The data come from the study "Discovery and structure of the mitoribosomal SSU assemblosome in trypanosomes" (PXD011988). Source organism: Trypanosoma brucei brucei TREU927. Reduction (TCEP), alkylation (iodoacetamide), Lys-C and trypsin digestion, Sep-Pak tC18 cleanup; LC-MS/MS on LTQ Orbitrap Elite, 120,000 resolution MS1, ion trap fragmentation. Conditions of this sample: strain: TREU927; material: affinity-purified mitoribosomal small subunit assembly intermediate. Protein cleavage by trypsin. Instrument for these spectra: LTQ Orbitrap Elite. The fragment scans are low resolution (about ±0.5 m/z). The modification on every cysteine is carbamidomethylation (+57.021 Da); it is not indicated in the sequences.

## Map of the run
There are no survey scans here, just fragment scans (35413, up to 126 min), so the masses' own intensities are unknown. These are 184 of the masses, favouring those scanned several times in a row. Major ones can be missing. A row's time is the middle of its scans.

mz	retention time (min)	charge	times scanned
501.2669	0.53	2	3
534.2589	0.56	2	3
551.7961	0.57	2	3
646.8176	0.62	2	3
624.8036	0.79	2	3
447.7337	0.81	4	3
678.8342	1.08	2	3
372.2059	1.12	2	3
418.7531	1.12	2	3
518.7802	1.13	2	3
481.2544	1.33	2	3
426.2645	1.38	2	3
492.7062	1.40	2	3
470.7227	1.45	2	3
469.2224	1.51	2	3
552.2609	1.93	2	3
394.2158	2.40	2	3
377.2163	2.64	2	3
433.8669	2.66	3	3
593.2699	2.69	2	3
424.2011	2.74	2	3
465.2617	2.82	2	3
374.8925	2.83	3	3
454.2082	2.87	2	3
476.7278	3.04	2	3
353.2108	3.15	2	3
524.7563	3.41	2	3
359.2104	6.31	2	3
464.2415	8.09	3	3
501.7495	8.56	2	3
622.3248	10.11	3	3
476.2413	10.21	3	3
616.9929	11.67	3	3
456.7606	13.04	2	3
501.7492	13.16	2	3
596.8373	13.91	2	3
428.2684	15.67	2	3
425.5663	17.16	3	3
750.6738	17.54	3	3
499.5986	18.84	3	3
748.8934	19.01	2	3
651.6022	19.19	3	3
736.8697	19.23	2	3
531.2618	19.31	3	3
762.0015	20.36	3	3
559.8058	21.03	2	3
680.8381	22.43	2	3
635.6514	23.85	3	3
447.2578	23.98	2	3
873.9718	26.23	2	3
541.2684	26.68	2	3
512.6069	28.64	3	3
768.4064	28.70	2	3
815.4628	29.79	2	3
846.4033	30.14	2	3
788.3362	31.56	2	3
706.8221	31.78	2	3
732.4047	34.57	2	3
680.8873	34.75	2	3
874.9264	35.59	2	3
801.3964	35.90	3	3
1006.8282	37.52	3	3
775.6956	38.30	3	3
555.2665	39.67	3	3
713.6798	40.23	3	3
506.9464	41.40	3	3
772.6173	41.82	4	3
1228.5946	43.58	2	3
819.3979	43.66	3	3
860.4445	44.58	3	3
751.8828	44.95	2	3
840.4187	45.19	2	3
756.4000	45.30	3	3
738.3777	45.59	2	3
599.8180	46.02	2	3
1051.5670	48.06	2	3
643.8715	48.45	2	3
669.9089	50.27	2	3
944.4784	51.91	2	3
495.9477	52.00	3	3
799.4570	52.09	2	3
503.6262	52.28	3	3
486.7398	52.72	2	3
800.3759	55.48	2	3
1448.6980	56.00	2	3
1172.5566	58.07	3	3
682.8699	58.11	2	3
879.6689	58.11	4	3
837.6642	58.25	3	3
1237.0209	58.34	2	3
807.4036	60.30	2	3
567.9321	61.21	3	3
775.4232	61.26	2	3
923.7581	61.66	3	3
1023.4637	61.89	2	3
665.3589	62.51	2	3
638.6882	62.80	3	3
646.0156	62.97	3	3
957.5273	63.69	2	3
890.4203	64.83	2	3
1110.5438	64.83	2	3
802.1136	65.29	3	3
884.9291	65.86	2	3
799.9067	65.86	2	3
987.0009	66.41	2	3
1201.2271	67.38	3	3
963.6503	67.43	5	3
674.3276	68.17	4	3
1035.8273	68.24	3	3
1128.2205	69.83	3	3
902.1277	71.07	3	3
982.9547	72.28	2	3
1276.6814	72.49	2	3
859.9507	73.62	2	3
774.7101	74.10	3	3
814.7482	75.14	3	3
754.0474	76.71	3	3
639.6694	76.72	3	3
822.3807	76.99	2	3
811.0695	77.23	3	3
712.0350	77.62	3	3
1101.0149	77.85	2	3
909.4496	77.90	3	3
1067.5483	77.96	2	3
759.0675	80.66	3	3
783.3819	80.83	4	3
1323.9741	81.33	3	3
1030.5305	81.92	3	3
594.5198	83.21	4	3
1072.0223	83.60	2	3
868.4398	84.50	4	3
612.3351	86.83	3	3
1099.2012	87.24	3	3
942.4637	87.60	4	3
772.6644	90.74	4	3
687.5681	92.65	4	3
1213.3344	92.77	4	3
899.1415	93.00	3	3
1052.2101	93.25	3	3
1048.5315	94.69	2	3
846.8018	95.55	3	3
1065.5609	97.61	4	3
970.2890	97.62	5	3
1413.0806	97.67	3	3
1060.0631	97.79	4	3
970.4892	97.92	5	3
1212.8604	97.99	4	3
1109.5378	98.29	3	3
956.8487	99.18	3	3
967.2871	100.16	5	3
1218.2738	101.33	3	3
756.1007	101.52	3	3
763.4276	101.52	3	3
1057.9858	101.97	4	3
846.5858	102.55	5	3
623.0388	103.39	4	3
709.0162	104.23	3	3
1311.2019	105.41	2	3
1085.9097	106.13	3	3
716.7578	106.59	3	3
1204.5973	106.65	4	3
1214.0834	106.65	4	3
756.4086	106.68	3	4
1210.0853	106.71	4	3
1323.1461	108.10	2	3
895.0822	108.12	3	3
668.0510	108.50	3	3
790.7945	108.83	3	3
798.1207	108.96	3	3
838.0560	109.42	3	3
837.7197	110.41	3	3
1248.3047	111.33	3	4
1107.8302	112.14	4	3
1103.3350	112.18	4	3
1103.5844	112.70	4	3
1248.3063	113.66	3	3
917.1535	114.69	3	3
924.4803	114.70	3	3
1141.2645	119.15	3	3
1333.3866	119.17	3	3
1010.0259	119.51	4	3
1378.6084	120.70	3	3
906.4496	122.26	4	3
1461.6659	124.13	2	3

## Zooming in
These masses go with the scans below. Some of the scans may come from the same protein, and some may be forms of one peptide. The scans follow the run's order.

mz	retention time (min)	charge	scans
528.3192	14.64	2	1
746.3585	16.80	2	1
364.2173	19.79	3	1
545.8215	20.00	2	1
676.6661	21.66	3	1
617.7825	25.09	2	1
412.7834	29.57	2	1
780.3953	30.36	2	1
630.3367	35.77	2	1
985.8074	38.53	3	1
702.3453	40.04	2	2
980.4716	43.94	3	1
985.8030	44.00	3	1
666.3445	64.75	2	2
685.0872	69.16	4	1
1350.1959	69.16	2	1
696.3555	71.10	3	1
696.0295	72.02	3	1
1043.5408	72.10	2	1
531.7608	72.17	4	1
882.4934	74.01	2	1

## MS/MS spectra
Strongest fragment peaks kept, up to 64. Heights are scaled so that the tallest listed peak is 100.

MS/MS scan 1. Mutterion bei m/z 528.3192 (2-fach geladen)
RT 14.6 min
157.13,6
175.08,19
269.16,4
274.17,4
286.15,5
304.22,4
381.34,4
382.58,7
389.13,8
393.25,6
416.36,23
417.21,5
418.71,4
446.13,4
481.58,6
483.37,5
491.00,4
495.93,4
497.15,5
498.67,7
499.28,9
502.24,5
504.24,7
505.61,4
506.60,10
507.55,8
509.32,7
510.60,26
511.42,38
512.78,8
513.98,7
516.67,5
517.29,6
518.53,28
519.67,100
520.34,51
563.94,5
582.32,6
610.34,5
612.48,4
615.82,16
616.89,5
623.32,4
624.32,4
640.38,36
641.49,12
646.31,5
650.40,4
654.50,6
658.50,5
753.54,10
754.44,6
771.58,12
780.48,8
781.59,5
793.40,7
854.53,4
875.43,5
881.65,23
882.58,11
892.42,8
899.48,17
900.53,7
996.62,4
Rank 1: RQLLELQR [0.99]
Peaks accounted for: y(1) 175.08; y(3) 416.36; y(5) 658.50; y(6) 771.58; y(7) 899.48; b(4) 511.42; b(5) 640.38; b(6) 753.54; b(7) 881.65; y(1)-H2O 157.13; y(2)-NH3 286.15; b(3)-NH3 381.34; a(5) 612.48; precursor-H2O²⁺ 519.67; y(3)+i 417.21; b(5)+i 641.49; b(7)+i 882.58; y(7)+i 900.53

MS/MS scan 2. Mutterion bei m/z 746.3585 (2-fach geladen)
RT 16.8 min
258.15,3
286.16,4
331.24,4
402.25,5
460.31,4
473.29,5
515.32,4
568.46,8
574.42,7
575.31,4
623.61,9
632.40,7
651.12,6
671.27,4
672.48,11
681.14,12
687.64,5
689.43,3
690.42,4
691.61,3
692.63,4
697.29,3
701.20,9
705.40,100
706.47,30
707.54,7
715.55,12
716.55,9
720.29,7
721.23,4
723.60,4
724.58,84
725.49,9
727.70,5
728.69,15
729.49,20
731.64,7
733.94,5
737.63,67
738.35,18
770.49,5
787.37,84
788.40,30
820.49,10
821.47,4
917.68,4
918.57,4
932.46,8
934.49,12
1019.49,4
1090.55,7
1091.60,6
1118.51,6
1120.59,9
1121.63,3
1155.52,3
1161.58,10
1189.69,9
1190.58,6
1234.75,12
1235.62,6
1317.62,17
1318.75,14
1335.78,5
Rank 1: TRNWNDMTAVQR [0.99]
Peaks accounted for: y(3) 402.25; y(4) 473.29; y(5) 574.42; y(6) 705.40; y(7) 820.49; y(8) 934.49; y(9) 1120.59; y(10) 1234.75; b(2) 258.15; b(5) 672.48; b(6) 787.37; b(7) 918.57; b(8) 1019.49; b(9) 1090.55; b(10) 1189.69; b(11) 1317.62; y(2)-NH3 286.16; b(6)-NH3 770.49; a(10) 1161.58; precursor-H2O²⁺ 737.63; y(6)+i 706.47; b(6)+i 788.40; y(7)+i 821.47; b(9)+i 1091.60; y(9)+i 1121.63; b(10)+i 1190.58; y(10)+i 1235.62; b(11)+i 1318.75

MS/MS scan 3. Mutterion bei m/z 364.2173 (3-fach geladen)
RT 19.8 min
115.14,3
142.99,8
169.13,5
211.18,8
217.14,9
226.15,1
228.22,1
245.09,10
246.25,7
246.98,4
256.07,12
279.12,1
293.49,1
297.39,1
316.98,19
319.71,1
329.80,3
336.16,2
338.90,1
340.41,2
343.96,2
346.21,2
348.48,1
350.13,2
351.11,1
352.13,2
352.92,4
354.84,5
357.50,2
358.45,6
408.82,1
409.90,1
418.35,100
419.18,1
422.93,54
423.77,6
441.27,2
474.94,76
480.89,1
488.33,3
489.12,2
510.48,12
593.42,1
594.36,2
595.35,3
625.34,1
Rank 1: AAIPLALEHR [0.99]
Peaks accounted for: y(3) 441.27; y(7)²⁺ 418.35; y(8)²⁺ 474.94; y(9)²⁺ 510.48; b(2) 142.99; b(3) 256.07; a(2) 115.14; y(8)³⁺ or b(7)-H2O²⁺ 316.98

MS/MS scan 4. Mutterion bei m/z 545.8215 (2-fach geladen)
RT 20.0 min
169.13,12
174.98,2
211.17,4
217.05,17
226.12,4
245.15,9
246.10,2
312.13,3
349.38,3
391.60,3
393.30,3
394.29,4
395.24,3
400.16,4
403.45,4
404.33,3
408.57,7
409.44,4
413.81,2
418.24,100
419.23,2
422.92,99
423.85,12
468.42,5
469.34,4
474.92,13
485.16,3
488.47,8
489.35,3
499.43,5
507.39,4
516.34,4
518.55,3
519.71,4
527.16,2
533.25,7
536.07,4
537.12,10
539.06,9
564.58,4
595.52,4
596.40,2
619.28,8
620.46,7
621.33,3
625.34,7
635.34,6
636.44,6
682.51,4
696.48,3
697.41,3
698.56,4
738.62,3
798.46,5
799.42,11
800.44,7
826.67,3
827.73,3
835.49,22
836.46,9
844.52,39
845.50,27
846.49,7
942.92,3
Rank 1: AAIPLALEHR [0.99]
Peaks accounted for: y(1) 174.98; y(2) 312.13; y(5) 625.34; y(7) 835.49; y(7)²⁺ 418.24; y(8)²⁺ 474.92; y(7)+i 836.46

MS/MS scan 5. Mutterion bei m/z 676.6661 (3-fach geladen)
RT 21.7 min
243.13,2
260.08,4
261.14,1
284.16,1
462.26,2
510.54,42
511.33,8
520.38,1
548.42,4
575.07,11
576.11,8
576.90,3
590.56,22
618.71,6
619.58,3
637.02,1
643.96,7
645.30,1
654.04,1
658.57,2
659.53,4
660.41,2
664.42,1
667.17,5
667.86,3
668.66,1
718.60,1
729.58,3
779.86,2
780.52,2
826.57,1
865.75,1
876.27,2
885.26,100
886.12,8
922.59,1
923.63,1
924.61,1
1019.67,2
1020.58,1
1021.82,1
Rank 1: VCPLTGQPHPDPVPEDAAK [0.90]
Peaks accounted for: y(15)²⁺ 779.86; y(17)²⁺ 885.26; y(17)³⁺ 590.56; y(18)³⁺ 643.96; b(2) 260.08

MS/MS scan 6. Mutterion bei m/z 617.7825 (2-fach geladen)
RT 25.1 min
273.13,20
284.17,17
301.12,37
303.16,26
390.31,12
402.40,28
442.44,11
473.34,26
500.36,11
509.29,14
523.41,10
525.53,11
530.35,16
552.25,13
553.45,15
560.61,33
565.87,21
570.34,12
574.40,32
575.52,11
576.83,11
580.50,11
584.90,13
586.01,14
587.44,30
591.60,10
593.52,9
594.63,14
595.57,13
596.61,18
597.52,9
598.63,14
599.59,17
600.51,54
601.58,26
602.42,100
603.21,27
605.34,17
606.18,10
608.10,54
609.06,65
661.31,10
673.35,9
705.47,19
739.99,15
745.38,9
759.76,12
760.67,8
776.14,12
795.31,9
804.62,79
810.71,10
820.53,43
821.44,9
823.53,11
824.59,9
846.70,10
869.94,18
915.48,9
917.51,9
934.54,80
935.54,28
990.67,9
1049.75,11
Against scan 2, the neutral mass is about 257.15 Da lighter. The peaks in common include that scan's y(3), y(4), y(5), y(6), y(7) and y(8). Shifted by that mass: that scan's b(6) to 530.35 (b(4) here), b(7) to 661.31 (b(5) here).
Rank 1: NWNDMTAVQR [0.99]
Peaks accounted for: y(2) 303.16; y(3) 402.40; y(4) 473.34; y(5) 574.40; y(6) 705.47; y(7) 820.53; y(8) 934.54; b(2) 301.12; b(4) 530.35; b(5) 661.31; y(8)-NH3 917.51; b(2)-NH3 284.17; b(6)-NH3 745.38; b(8)-NH3 915.48; a(2) 273.13; precursor-H2O²⁺ 609.06; y(5)+i 575.52; y(7)+i 821.44; y(8)+i 935.54

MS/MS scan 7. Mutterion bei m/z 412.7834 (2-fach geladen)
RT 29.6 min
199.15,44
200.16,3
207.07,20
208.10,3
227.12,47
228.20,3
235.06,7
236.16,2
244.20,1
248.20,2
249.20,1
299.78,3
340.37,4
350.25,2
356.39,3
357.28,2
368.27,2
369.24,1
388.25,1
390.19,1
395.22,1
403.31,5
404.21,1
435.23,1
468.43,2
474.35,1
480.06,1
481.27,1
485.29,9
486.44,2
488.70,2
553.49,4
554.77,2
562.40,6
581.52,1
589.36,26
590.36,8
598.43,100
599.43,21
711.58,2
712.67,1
Rank 1: IILGALPK [0.99]
Peaks accounted for: y(5) 485.29; y(6) 598.43; y(6)²⁺ 299.78; y(7) 711.58; y(7)²⁺ 356.39; b(2) 227.12; b(5) 468.43; a(2) 199.15; a(6) 553.49; y(5)+i 486.44; y(6)+i 599.43; y(7)+i 712.67

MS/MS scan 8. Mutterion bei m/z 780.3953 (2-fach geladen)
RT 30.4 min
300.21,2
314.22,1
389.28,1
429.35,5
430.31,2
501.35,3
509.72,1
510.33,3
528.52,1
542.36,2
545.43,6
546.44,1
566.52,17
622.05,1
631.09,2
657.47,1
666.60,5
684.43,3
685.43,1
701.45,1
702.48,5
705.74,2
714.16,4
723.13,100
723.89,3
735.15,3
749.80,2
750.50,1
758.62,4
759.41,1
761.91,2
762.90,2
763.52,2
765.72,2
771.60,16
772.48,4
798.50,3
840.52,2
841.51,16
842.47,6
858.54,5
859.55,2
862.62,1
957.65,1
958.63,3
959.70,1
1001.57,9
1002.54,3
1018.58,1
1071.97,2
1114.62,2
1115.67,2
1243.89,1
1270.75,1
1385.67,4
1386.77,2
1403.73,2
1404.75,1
Rank 1: DLAELCPSETLRR [0.99]
Peaks accounted for: y(4) 545.43; y(7) 858.54; y(9)²⁺ 566.52; y(11)²⁺ 666.60; y(12)²⁺ 723.13; b(3) 300.21; b(4) 429.35; b(5) 542.36; b(6) 702.48; b(12) 1385.67; y(7)-NH3 841.51; y(8)-NH3 1001.57; y(9)-NH3 1114.62; b(6)-H2O 684.43; precursor-H2O²⁺ 771.60; b(4)+i 430.31; y(4)+i 546.44; b(6)-H2O+i 685.43; y(7)-NH3+i 842.47; y(7)+i 859.55; y(8)-NH3+i 1002.54; y(9)-NH3+i 1115.67; b(12)+i 1386.77

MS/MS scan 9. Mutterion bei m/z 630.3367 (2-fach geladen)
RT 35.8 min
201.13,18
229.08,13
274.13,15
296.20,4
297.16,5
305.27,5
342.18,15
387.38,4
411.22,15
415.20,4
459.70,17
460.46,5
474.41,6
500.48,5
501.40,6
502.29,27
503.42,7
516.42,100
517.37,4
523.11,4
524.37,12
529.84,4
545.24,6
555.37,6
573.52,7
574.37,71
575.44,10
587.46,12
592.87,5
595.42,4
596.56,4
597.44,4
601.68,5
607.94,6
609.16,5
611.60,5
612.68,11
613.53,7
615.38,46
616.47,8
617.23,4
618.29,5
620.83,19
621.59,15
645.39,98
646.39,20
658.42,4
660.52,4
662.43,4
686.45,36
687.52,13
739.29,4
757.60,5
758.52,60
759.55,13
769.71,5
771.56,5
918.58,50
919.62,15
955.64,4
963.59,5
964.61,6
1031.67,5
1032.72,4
Rank 1: DILCIAPTATGK [0.99]
Peaks accounted for: y(3) 305.27; y(6) 574.37; y(7) 645.39; y(8) 758.52; y(9) 918.58; y(9)²⁺ 459.70; y(10) 1031.67; y(10)²⁺ 516.42; b(2) 229.08; b(3) 342.18; b(4) 502.29; b(5) 615.38; b(6) 686.45; b(9) 955.64; a(2) 201.13; a(5) 587.46; a(6) 658.42; b(4)+i 503.42; y(6)+i 575.44; b(5)+i 616.47; y(7)+i 646.39; b(6)+i 687.52; y(8)+i 759.55; y(9)+i 919.62

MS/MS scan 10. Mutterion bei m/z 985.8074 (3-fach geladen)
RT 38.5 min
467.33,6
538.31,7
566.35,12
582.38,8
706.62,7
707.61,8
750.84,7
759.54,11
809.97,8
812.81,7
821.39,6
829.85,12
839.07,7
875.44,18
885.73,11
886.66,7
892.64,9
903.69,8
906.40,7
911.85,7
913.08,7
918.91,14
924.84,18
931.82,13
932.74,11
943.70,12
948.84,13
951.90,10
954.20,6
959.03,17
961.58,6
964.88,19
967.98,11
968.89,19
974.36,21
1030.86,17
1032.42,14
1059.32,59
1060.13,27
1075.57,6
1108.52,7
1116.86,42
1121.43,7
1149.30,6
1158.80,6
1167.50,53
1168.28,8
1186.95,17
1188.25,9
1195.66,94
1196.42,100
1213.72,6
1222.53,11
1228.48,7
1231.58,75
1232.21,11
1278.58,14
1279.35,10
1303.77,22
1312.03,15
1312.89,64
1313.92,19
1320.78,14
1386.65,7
Rank 1: LAM(+15.99)YAGTDGSSNLTGSVSEDLNRPNIEK [0.90]
Peaks accounted for: y(12)²⁺ 707.61; y(13)²⁺ 750.84; y(15)²⁺ 829.85; y(17)²⁺ 943.70; y(19)²⁺ 1030.86; y(20)²⁺ 1059.32; y(21)²⁺ 1116.86; y(23)²⁺ 1195.66; y(24)²⁺ 1231.58; y(25)²⁺ 1312.89; b(5) 566.35; y(5)-H2O 582.38; y(25)-H2O²⁺ 1303.77; a(4) 467.33; a(5) 538.31; y(22)²⁺ or b(12)-NH3 1167.50

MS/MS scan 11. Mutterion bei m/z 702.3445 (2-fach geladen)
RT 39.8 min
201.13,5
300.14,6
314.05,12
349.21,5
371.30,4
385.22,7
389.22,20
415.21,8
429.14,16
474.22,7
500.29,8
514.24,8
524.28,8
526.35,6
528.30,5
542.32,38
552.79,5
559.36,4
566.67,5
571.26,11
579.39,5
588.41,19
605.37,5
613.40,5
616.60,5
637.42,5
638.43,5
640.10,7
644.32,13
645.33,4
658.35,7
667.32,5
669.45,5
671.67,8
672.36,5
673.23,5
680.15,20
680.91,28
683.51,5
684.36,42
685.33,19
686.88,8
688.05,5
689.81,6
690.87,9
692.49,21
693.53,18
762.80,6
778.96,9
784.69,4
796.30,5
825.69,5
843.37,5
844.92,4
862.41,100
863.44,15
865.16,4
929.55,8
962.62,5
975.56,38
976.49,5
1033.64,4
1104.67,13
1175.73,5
Compared with scan 8, this peptide measures about 156.10 Da lighter. Shared peaks include scan 8's b(3), b(4) and b(5). Shifted by that mass: that scan's y(4) to 389.22 (y(3) here).
Rank 1: DLAELCPSETLR [0.99]
Peaks accounted for: y(3) 389.22; y(5) 605.37; y(7) 862.41; y(8) 975.56; y(9) 1104.67; y(9)²⁺ 552.79; y(10) 1175.73; b(3) 300.14; b(4) 429.14; b(5) 542.32; y(3)-H2O 371.30; y(4)-H2O 500.29; b(5)-H2O 524.28; b(6)-H2O 684.36; a(2) 201.13; a(5) 514.24; y(10)²⁺ or y(5)-NH3 588.41; y(7)+i 863.44; y(8)+i 976.49

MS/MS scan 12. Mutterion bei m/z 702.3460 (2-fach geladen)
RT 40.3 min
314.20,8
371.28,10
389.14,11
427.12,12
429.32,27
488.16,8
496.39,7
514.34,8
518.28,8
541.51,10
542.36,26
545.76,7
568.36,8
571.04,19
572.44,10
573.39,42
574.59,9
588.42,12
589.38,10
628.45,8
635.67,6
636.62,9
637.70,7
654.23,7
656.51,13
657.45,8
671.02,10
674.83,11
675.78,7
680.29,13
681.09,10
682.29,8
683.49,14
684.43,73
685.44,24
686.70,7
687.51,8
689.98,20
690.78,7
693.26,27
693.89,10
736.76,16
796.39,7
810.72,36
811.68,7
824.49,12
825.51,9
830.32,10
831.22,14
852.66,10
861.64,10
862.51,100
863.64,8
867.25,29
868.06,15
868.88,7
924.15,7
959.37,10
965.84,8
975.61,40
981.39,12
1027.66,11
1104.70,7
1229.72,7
The same precursor as scan 11. Recurring here: scan 11's b(4), b(5), y(7), y(8) and y(9).
Rank 1: DLAELCPSETLR [0.99]
Peaks accounted for: y(4) 518.28; y(7) 862.51; y(8) 975.61; y(9) 1104.70; b(4) 429.32; b(5) 542.36; b(11) 1229.72; y(3)-H2O 371.28; b(6)-H2O 684.43; a(5) 514.34; y(5)-NH3 or y(10)²⁺ 588.42; y(7)+i 863.64

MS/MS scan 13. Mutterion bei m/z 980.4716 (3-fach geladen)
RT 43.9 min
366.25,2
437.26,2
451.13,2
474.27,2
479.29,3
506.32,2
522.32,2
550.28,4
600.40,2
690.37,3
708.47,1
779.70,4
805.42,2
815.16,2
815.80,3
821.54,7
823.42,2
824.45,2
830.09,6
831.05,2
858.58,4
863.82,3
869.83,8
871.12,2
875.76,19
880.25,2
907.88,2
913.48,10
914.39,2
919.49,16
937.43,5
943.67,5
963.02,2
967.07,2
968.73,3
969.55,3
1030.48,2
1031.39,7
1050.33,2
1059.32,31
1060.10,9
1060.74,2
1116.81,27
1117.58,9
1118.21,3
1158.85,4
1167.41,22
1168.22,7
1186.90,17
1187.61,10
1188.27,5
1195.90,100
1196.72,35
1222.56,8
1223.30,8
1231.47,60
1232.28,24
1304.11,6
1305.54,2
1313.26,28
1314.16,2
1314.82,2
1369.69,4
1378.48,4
Relative to scan 10, the neutral mass is about 16.01 Da lighter. Shared peaks include that scan's y(15)²⁺, y(17)²⁺, y(19)²⁺, y(20)²⁺, y(21)²⁺, y(23)²⁺ and y(24)²⁺. Shifted by that mass: scan 10's b(5) to 550.28.
Rank 1: LAMYAGTDGSSNLTGSVSEDLNRPNIEK [0.99]
Peaks accounted for: y(14)²⁺ 779.70; y(15)²⁺ 830.09; y(17)²⁺ 943.67; y(19)²⁺ 1030.48; y(20)²⁺ 1059.32; y(21)²⁺ 1116.81; y(22)²⁺ 1167.41; y(23)²⁺ 1195.90; y(24)²⁺ 1231.47; y(25)³⁺ 875.76; y(26)²⁺ 1378.48; y(26)³⁺ 919.49; b(4) 479.29; b(5) 550.28; b(8) 823.42; b(7)-H2O 690.37; b(8)-H2O 805.42; a(5) 522.32; y(23)-H2O²⁺ or y(23)-NH3²⁺ 1186.90; y(24)-NH3²⁺ or y(24)-H2O²⁺ 1222.56

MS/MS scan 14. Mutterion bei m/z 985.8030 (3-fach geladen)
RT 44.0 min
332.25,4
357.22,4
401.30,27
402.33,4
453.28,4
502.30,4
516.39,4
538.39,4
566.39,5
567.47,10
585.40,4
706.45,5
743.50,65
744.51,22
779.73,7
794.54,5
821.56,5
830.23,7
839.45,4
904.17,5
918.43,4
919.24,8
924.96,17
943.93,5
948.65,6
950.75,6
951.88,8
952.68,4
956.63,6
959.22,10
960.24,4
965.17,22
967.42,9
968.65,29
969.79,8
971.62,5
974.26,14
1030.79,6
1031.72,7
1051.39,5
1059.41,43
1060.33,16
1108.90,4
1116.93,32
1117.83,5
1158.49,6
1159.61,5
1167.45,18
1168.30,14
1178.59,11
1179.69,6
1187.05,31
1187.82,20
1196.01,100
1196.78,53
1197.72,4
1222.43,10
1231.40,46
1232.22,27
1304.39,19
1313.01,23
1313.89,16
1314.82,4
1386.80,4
The same precursor as scan 10, but 5 min later. Recurring here: that scan's b(5), y(15)²⁺, y(19)²⁺, y(20)²⁺, y(21)²⁺, y(23)²⁺, y(24)²⁺ and y(25)²⁺.
Rank 1: LAM(+15.99)YAGTDGSSNLTGSVSEDLNRPNIEK [0.90]
Peaks accounted for: y(14)²⁺ 779.73; y(15)²⁺ 830.23; y(19)²⁺ 1030.79; y(20)²⁺ 1059.41; y(21)²⁺ 1116.93; y(23)²⁺ 1196.01; y(24)²⁺ 1231.40; y(25)²⁺ 1313.01; b(3) 332.25; b(5) 566.39; b(8) 839.45; b(23)²⁺ 1178.59; b(12)-NH3 or y(22)²⁺ 1167.45; y(24)-H2O²⁺ or y(24)-NH3²⁺ 1222.43

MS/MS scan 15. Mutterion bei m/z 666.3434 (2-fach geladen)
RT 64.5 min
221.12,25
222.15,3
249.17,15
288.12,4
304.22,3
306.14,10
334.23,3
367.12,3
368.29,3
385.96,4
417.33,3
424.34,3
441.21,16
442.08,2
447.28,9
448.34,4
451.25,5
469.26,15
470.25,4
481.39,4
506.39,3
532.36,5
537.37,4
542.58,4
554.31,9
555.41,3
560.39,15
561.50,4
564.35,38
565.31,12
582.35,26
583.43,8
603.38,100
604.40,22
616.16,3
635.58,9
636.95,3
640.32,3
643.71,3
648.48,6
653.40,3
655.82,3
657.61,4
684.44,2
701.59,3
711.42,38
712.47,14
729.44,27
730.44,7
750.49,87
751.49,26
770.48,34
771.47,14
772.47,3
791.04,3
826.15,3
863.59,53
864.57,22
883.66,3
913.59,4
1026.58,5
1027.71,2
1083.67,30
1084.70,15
Rank 1: TFGYLFPSMLR [0.99]
Peaks accounted for: y(4) 506.39; y(5) 603.38; y(6) 750.49; y(7) 863.59; y(9) 1083.67; b(2) 249.17; b(3) 306.14; b(4) 469.26; b(5) 582.35; b(6) 729.44; b(8) 913.59; b(4)-H2O 451.25; b(5)-H2O 564.35; b(6)-H2O 711.42; a(2) 221.12; a(4) 441.21; a(5) 554.31; b(4)+i 470.25; b(5)-H2O+i 565.31; b(5)+i 583.43; y(5)+i 604.40; b(6)-H2O+i 712.47; b(6)+i 730.44; y(6)+i 751.49; y(7)+i 864.57; y(9)+i 1084.70

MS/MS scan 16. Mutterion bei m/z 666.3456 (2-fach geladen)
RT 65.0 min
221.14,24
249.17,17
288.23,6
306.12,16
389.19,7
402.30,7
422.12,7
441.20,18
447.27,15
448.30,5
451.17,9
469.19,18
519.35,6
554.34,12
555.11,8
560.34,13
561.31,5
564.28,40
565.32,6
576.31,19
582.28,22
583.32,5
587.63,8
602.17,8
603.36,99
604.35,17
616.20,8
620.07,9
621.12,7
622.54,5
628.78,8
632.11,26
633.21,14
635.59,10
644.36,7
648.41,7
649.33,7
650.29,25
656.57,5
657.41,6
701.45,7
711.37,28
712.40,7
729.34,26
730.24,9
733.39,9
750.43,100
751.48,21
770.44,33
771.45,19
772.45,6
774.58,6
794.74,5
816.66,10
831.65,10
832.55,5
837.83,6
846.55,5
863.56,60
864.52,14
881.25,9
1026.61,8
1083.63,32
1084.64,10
The same precursor as scan 15. The peaks in common include scan 15's b(3), b(4), b(5), b(6), y(5), y(6), y(7) and y(9).
Rank 1: TFGYLFPSMLR [0.99]
Peaks accounted for: y(5) 603.36; y(6) 750.43; y(7) 863.56; y(8) 1026.61; y(9) 1083.63; b(2) 249.17; b(3) 306.12; b(4) 469.19; b(5) 582.28; b(6) 729.34; y(3)-NH3 402.30; y(6)-NH3 733.39; y(7)-NH3 846.55; b(4)-H2O 451.17; b(5)-H2O 564.28; b(6)-H2O 711.37; a(2) 221.14; a(4) 441.20; a(5) 554.34; a(6) 701.45; precursor-H2O²⁺ 657.41; b(5)+i 583.32; y(5)+i 604.35; b(6)+i 730.24; y(6)+i 751.48; y(7)+i 864.52; y(9)+i 1084.64

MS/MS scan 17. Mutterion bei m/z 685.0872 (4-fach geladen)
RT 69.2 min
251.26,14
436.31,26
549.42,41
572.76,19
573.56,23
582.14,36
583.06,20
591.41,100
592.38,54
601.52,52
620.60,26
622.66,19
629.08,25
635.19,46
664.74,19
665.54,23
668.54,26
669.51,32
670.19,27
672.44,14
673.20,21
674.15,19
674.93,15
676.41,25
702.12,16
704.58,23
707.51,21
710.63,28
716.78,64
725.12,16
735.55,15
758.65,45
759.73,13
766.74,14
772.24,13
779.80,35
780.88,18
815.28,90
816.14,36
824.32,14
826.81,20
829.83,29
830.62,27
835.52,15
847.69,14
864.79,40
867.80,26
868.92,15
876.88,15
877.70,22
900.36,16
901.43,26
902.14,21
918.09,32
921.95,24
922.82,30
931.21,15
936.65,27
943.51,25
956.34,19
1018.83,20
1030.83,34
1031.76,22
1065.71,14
Rank 1: HLNALEGCDVLITTPETMLPALYK and a calcium ion in place of two protons (+37.947 Da), position not fixed by the fragments [0.90]
Peaks accounted for: y(5) 591.41; y(6) 704.58; y(7) 835.52; y(8) 936.65; y(12)²⁺ 702.12; y(13)²⁺ 758.65; y(14)²⁺ 815.28; y(15)²⁺ 864.79; y(16)²⁺ 921.95; y(18)²⁺ 1030.83; b(2) 251.26; b(4) 436.31; b(5) 549.42; b(7) 735.55; b(12)²⁺ 668.54; b(16)²⁺ 901.43

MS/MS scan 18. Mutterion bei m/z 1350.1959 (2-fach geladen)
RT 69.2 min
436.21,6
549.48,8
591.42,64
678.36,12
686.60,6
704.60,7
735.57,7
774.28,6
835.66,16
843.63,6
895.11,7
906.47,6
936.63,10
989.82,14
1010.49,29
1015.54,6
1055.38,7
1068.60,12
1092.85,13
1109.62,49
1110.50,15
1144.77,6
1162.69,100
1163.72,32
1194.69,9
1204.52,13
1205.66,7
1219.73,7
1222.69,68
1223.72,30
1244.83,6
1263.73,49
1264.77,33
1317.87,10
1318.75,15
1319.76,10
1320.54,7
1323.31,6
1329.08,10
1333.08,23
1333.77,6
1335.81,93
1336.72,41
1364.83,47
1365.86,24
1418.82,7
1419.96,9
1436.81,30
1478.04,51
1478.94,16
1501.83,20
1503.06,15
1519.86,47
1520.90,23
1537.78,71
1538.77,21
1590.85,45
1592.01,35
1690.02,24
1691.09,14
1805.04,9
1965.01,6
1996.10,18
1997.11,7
Relative to scan 17, the neutral mass is about 37.94 Da lighter. Shared peaks include that scan's b(4), b(5), b(7), y(5), y(6), y(7) and y(8).
Rank 1: HLNALEGCDVLITTPETMLPALYK [0.99]
Peaks accounted for: y(5) 591.42; y(6) 704.60; y(7) 835.66; y(8) 936.63; y(10) 1162.69; y(11) 1263.73; y(12) 1364.83; y(13) 1478.04; y(14) 1590.85; y(15) 1690.02; y(16) 1805.04; y(17) 1965.01; b(4) 436.21; b(5) 549.48; b(6) 678.36; b(7) 735.57; b(9) 1010.49; b(10) 1109.62; b(11) 1222.69; b(12) 1335.81; b(13) 1436.81; b(14) 1537.78; b(18) 1996.10; y(6)-H2O 686.60; y(10)-H2O 1144.77; b(11)-H2O 1204.52; b(12)-H2O 1317.87; b(12)-NH3 1318.75; b(13)-H2O 1418.82; b(14)-H2O 1519.86; a(11) 1194.69; b(10)+i 1110.50; y(10)+i 1163.72; b(11)+i 1223.72; y(11)+i 1264.77; b(12)-NH3+i 1319.76; b(12)+i 1336.72; y(12)+i 1365.86; y(13)+i 1478.94; b(14)-H2O+i 1520.90; b(14)+i 1538.77; y(14)+i 1592.01; y(15)+i 1691.09; b(18)+i 1997.11

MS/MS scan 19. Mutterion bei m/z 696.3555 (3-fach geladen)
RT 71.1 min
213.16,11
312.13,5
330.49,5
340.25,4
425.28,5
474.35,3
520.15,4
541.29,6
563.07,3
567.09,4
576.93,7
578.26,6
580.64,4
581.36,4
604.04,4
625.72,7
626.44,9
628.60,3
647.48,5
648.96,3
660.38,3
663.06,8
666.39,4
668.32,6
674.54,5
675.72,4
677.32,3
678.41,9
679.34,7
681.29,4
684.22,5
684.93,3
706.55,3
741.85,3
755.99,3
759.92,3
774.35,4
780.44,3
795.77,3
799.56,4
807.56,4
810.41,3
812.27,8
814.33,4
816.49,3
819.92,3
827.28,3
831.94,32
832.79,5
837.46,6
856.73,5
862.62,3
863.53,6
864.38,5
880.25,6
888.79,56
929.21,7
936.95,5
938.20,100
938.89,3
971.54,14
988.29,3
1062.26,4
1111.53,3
Rank 1: VLVLDEVDDLLSTN(+0.98)HFEK [0.85]
Peaks accounted for: y(11)²⁺ 660.38; y(13)²⁺ 774.35; y(14)²⁺ 831.94; y(15)²⁺ 888.79; y(16)²⁺ 938.20; b(2) 213.16; b(3) 312.13; b(4) 425.28; b(10) 1111.53

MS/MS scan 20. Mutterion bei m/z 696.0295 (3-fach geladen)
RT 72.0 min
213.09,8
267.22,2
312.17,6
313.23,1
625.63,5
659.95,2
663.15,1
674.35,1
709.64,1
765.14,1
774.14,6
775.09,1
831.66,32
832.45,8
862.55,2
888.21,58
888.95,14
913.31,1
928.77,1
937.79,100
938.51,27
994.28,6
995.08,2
Against scan 19, the neutral mass is about 0.98 Da lighter. The peaks in common include scan 19's b(2), b(3), y(13)²⁺, y(14)²⁺ and y(16)²⁺.
Rank 1: VLVLDEVDDLLSTNHFEK [0.99]
Peaks accounted for: y(7) 862.55; y(13)²⁺ 774.14; y(14)²⁺ 831.66; y(15)²⁺ 888.21; y(16)²⁺ 937.79; y(16)³⁺ 625.63; y(17)²⁺ 994.28; b(2) 213.09; b(3) 312.17

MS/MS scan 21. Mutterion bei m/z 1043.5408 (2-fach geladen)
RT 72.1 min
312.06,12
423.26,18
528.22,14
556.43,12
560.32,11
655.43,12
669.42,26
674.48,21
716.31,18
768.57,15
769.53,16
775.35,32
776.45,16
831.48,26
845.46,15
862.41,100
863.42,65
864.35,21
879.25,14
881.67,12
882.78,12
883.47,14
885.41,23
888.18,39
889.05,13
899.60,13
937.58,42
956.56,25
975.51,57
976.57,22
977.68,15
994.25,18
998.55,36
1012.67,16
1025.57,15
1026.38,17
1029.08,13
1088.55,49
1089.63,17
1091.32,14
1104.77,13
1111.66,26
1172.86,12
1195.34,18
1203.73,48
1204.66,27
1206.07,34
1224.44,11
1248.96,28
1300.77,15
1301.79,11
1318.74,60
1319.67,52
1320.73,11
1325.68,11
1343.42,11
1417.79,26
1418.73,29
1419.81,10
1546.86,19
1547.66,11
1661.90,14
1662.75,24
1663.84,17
Same neutral mass as scan 20, in a different charge state and at about the same time. Recurring here: scan 20's b(3), y(7), y(14)²⁺, y(15)²⁺, y(16)²⁺ and y(17)²⁺.
Rank 1: VLVLDEVDDLLSTNHFEK [0.99]
Peaks accounted for: y(3) 423.26; y(4) 560.32; y(5) 674.48; y(6) 775.35; y(7) 862.41; y(8) 975.51; y(9) 1088.55; y(10) 1203.73; y(11) 1318.74; y(12) 1417.79; y(13) 1546.86; y(14) 1661.90; y(14)²⁺ 831.48; y(15)²⁺ 888.18; y(16)²⁺ 937.58; y(17)²⁺ 994.25; b(3) 312.06; b(6) 669.42; b(7) 768.57; b(8) 883.47; b(9) 998.55; b(10) 1111.66; y(7)-NH3 845.46; y(6)+i 776.45; y(7)+i 863.42; y(8)+i 976.57; y(9)+i 1089.63; y(10)+i 1204.66; y(11)+i 1319.67

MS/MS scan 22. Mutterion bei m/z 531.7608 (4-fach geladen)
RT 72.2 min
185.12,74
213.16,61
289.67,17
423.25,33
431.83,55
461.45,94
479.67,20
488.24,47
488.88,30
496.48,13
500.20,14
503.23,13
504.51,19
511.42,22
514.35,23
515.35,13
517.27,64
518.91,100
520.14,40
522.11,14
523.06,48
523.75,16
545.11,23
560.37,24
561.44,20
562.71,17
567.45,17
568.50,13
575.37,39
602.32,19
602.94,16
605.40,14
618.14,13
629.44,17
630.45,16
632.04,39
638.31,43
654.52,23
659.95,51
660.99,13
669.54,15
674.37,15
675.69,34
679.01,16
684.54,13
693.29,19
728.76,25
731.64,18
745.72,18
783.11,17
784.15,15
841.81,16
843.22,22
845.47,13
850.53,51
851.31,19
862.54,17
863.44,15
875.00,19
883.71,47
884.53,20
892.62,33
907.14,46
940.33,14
Rank 1: unidentified

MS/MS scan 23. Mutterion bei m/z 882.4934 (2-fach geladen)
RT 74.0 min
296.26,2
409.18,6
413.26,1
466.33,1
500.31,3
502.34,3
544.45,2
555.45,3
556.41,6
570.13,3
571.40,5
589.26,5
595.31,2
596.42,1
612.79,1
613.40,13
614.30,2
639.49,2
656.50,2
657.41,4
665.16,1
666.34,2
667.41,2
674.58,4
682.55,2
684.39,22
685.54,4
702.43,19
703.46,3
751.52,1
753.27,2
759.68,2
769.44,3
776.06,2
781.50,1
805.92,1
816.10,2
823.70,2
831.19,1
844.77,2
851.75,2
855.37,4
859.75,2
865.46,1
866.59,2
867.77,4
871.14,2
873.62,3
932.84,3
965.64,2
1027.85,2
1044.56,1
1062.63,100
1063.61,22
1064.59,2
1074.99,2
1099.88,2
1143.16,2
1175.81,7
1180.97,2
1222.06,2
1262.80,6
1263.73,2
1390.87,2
Rank 1: LLFGASLPPSVYQMIK [0.99]
Peaks accounted for: y(9) 1062.63; y(10) 1175.81; y(11) 1262.80; y(14)²⁺ 769.44; b(6) 589.26; b(7) 702.43; b(6)-H2O 571.40; b(7)-H2O 684.39; a(7) 674.58; precursor-H2O²⁺ 873.62; b(7)-H2O+i 685.54; b(7)+i 703.46; y(9)+i 1063.61; y(11)+i 1263.73

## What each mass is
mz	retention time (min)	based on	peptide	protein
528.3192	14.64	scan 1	RQLLELQR	ATP-dependent RNA helicase (Q38AQ5)
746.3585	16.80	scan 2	TRNWNDMTAVQR	ATP-dependent RNA helicase (Q38AQ5)
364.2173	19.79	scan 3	AAIPLALEHR	ATP-dependent RNA helicase (Q38AQ5)
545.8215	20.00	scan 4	AAIPLALEHR	ATP-dependent RNA helicase (Q38AQ5)
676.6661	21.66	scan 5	VCPLTGQPHPDPVPEDAAK	ATP-dependent RNA helicase (Q38AQ5)
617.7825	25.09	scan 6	NWNDMTAVQR	ATP-dependent RNA helicase (Q38AQ5)
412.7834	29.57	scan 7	IILGALPK	ATP-dependent RNA helicase (Q38AQ5)
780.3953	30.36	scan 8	DLAELCPSETLRR	ATP-dependent RNA helicase (Q38AQ5)
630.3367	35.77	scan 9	DILCIAPTATGK	ATP-dependent RNA helicase (Q38AQ5)
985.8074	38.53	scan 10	LAM(+15.99)YAGTDGSSNLTGSVSEDLNRPNIEK	ATP-dependent RNA helicase (Q38AQ5)
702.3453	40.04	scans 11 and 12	DLAELCPSETLR	ATP-dependent RNA helicase (Q38AQ5)
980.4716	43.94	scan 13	LAMYAGTDGSSNLTGSVSEDLNRPNIEK	ATP-dependent RNA helicase (Q38AQ5)
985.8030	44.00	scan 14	LAM(+15.99)YAGTDGSSNLTGSVSEDLNRPNIEK	ATP-dependent RNA helicase (Q38AQ5)
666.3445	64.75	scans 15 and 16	TFGYLFPSMLR	ATP-dependent RNA helicase (Q38AQ5)
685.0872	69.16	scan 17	HLNALEGCDVLITTPETMLPALYK + a calcium ion in place of two protons (+37.947 Da) (site open)	ATP-dependent RNA helicase (Q38AQ5)
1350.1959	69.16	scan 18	HLNALEGCDVLITTPETMLPALYK	ATP-dependent RNA helicase (Q38AQ5)
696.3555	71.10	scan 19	VLVLDEVDDLLSTN(+0.98)HFEK	ATP-dependent RNA helicase (Q38AQ5)
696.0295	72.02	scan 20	VLVLDEVDDLLSTNHFEK	ATP-dependent RNA helicase (Q38AQ5)
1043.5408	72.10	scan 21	VLVLDEVDDLLSTNHFEK	ATP-dependent RNA helicase (Q38AQ5)
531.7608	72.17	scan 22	unlabelled	-
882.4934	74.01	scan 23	LLFGASLPPSVYQMIK	ATP-dependent RNA helicase (Q38AQ5)

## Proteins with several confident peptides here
- Scans 1, 2, 3, 4, 5, 6, 7, 8, 9, 10, 11, 12, 13, 14, 15, 16, 17, 18, 19, 20, 21 and 23: 14 peptides of ATP-dependent RNA helicase (Tb10.6k15.3650, Q38AQ5). These scans cover residues 15-107, 131-149, 209-232, 242-259, 262-269 and 277-292 of its 550 residues.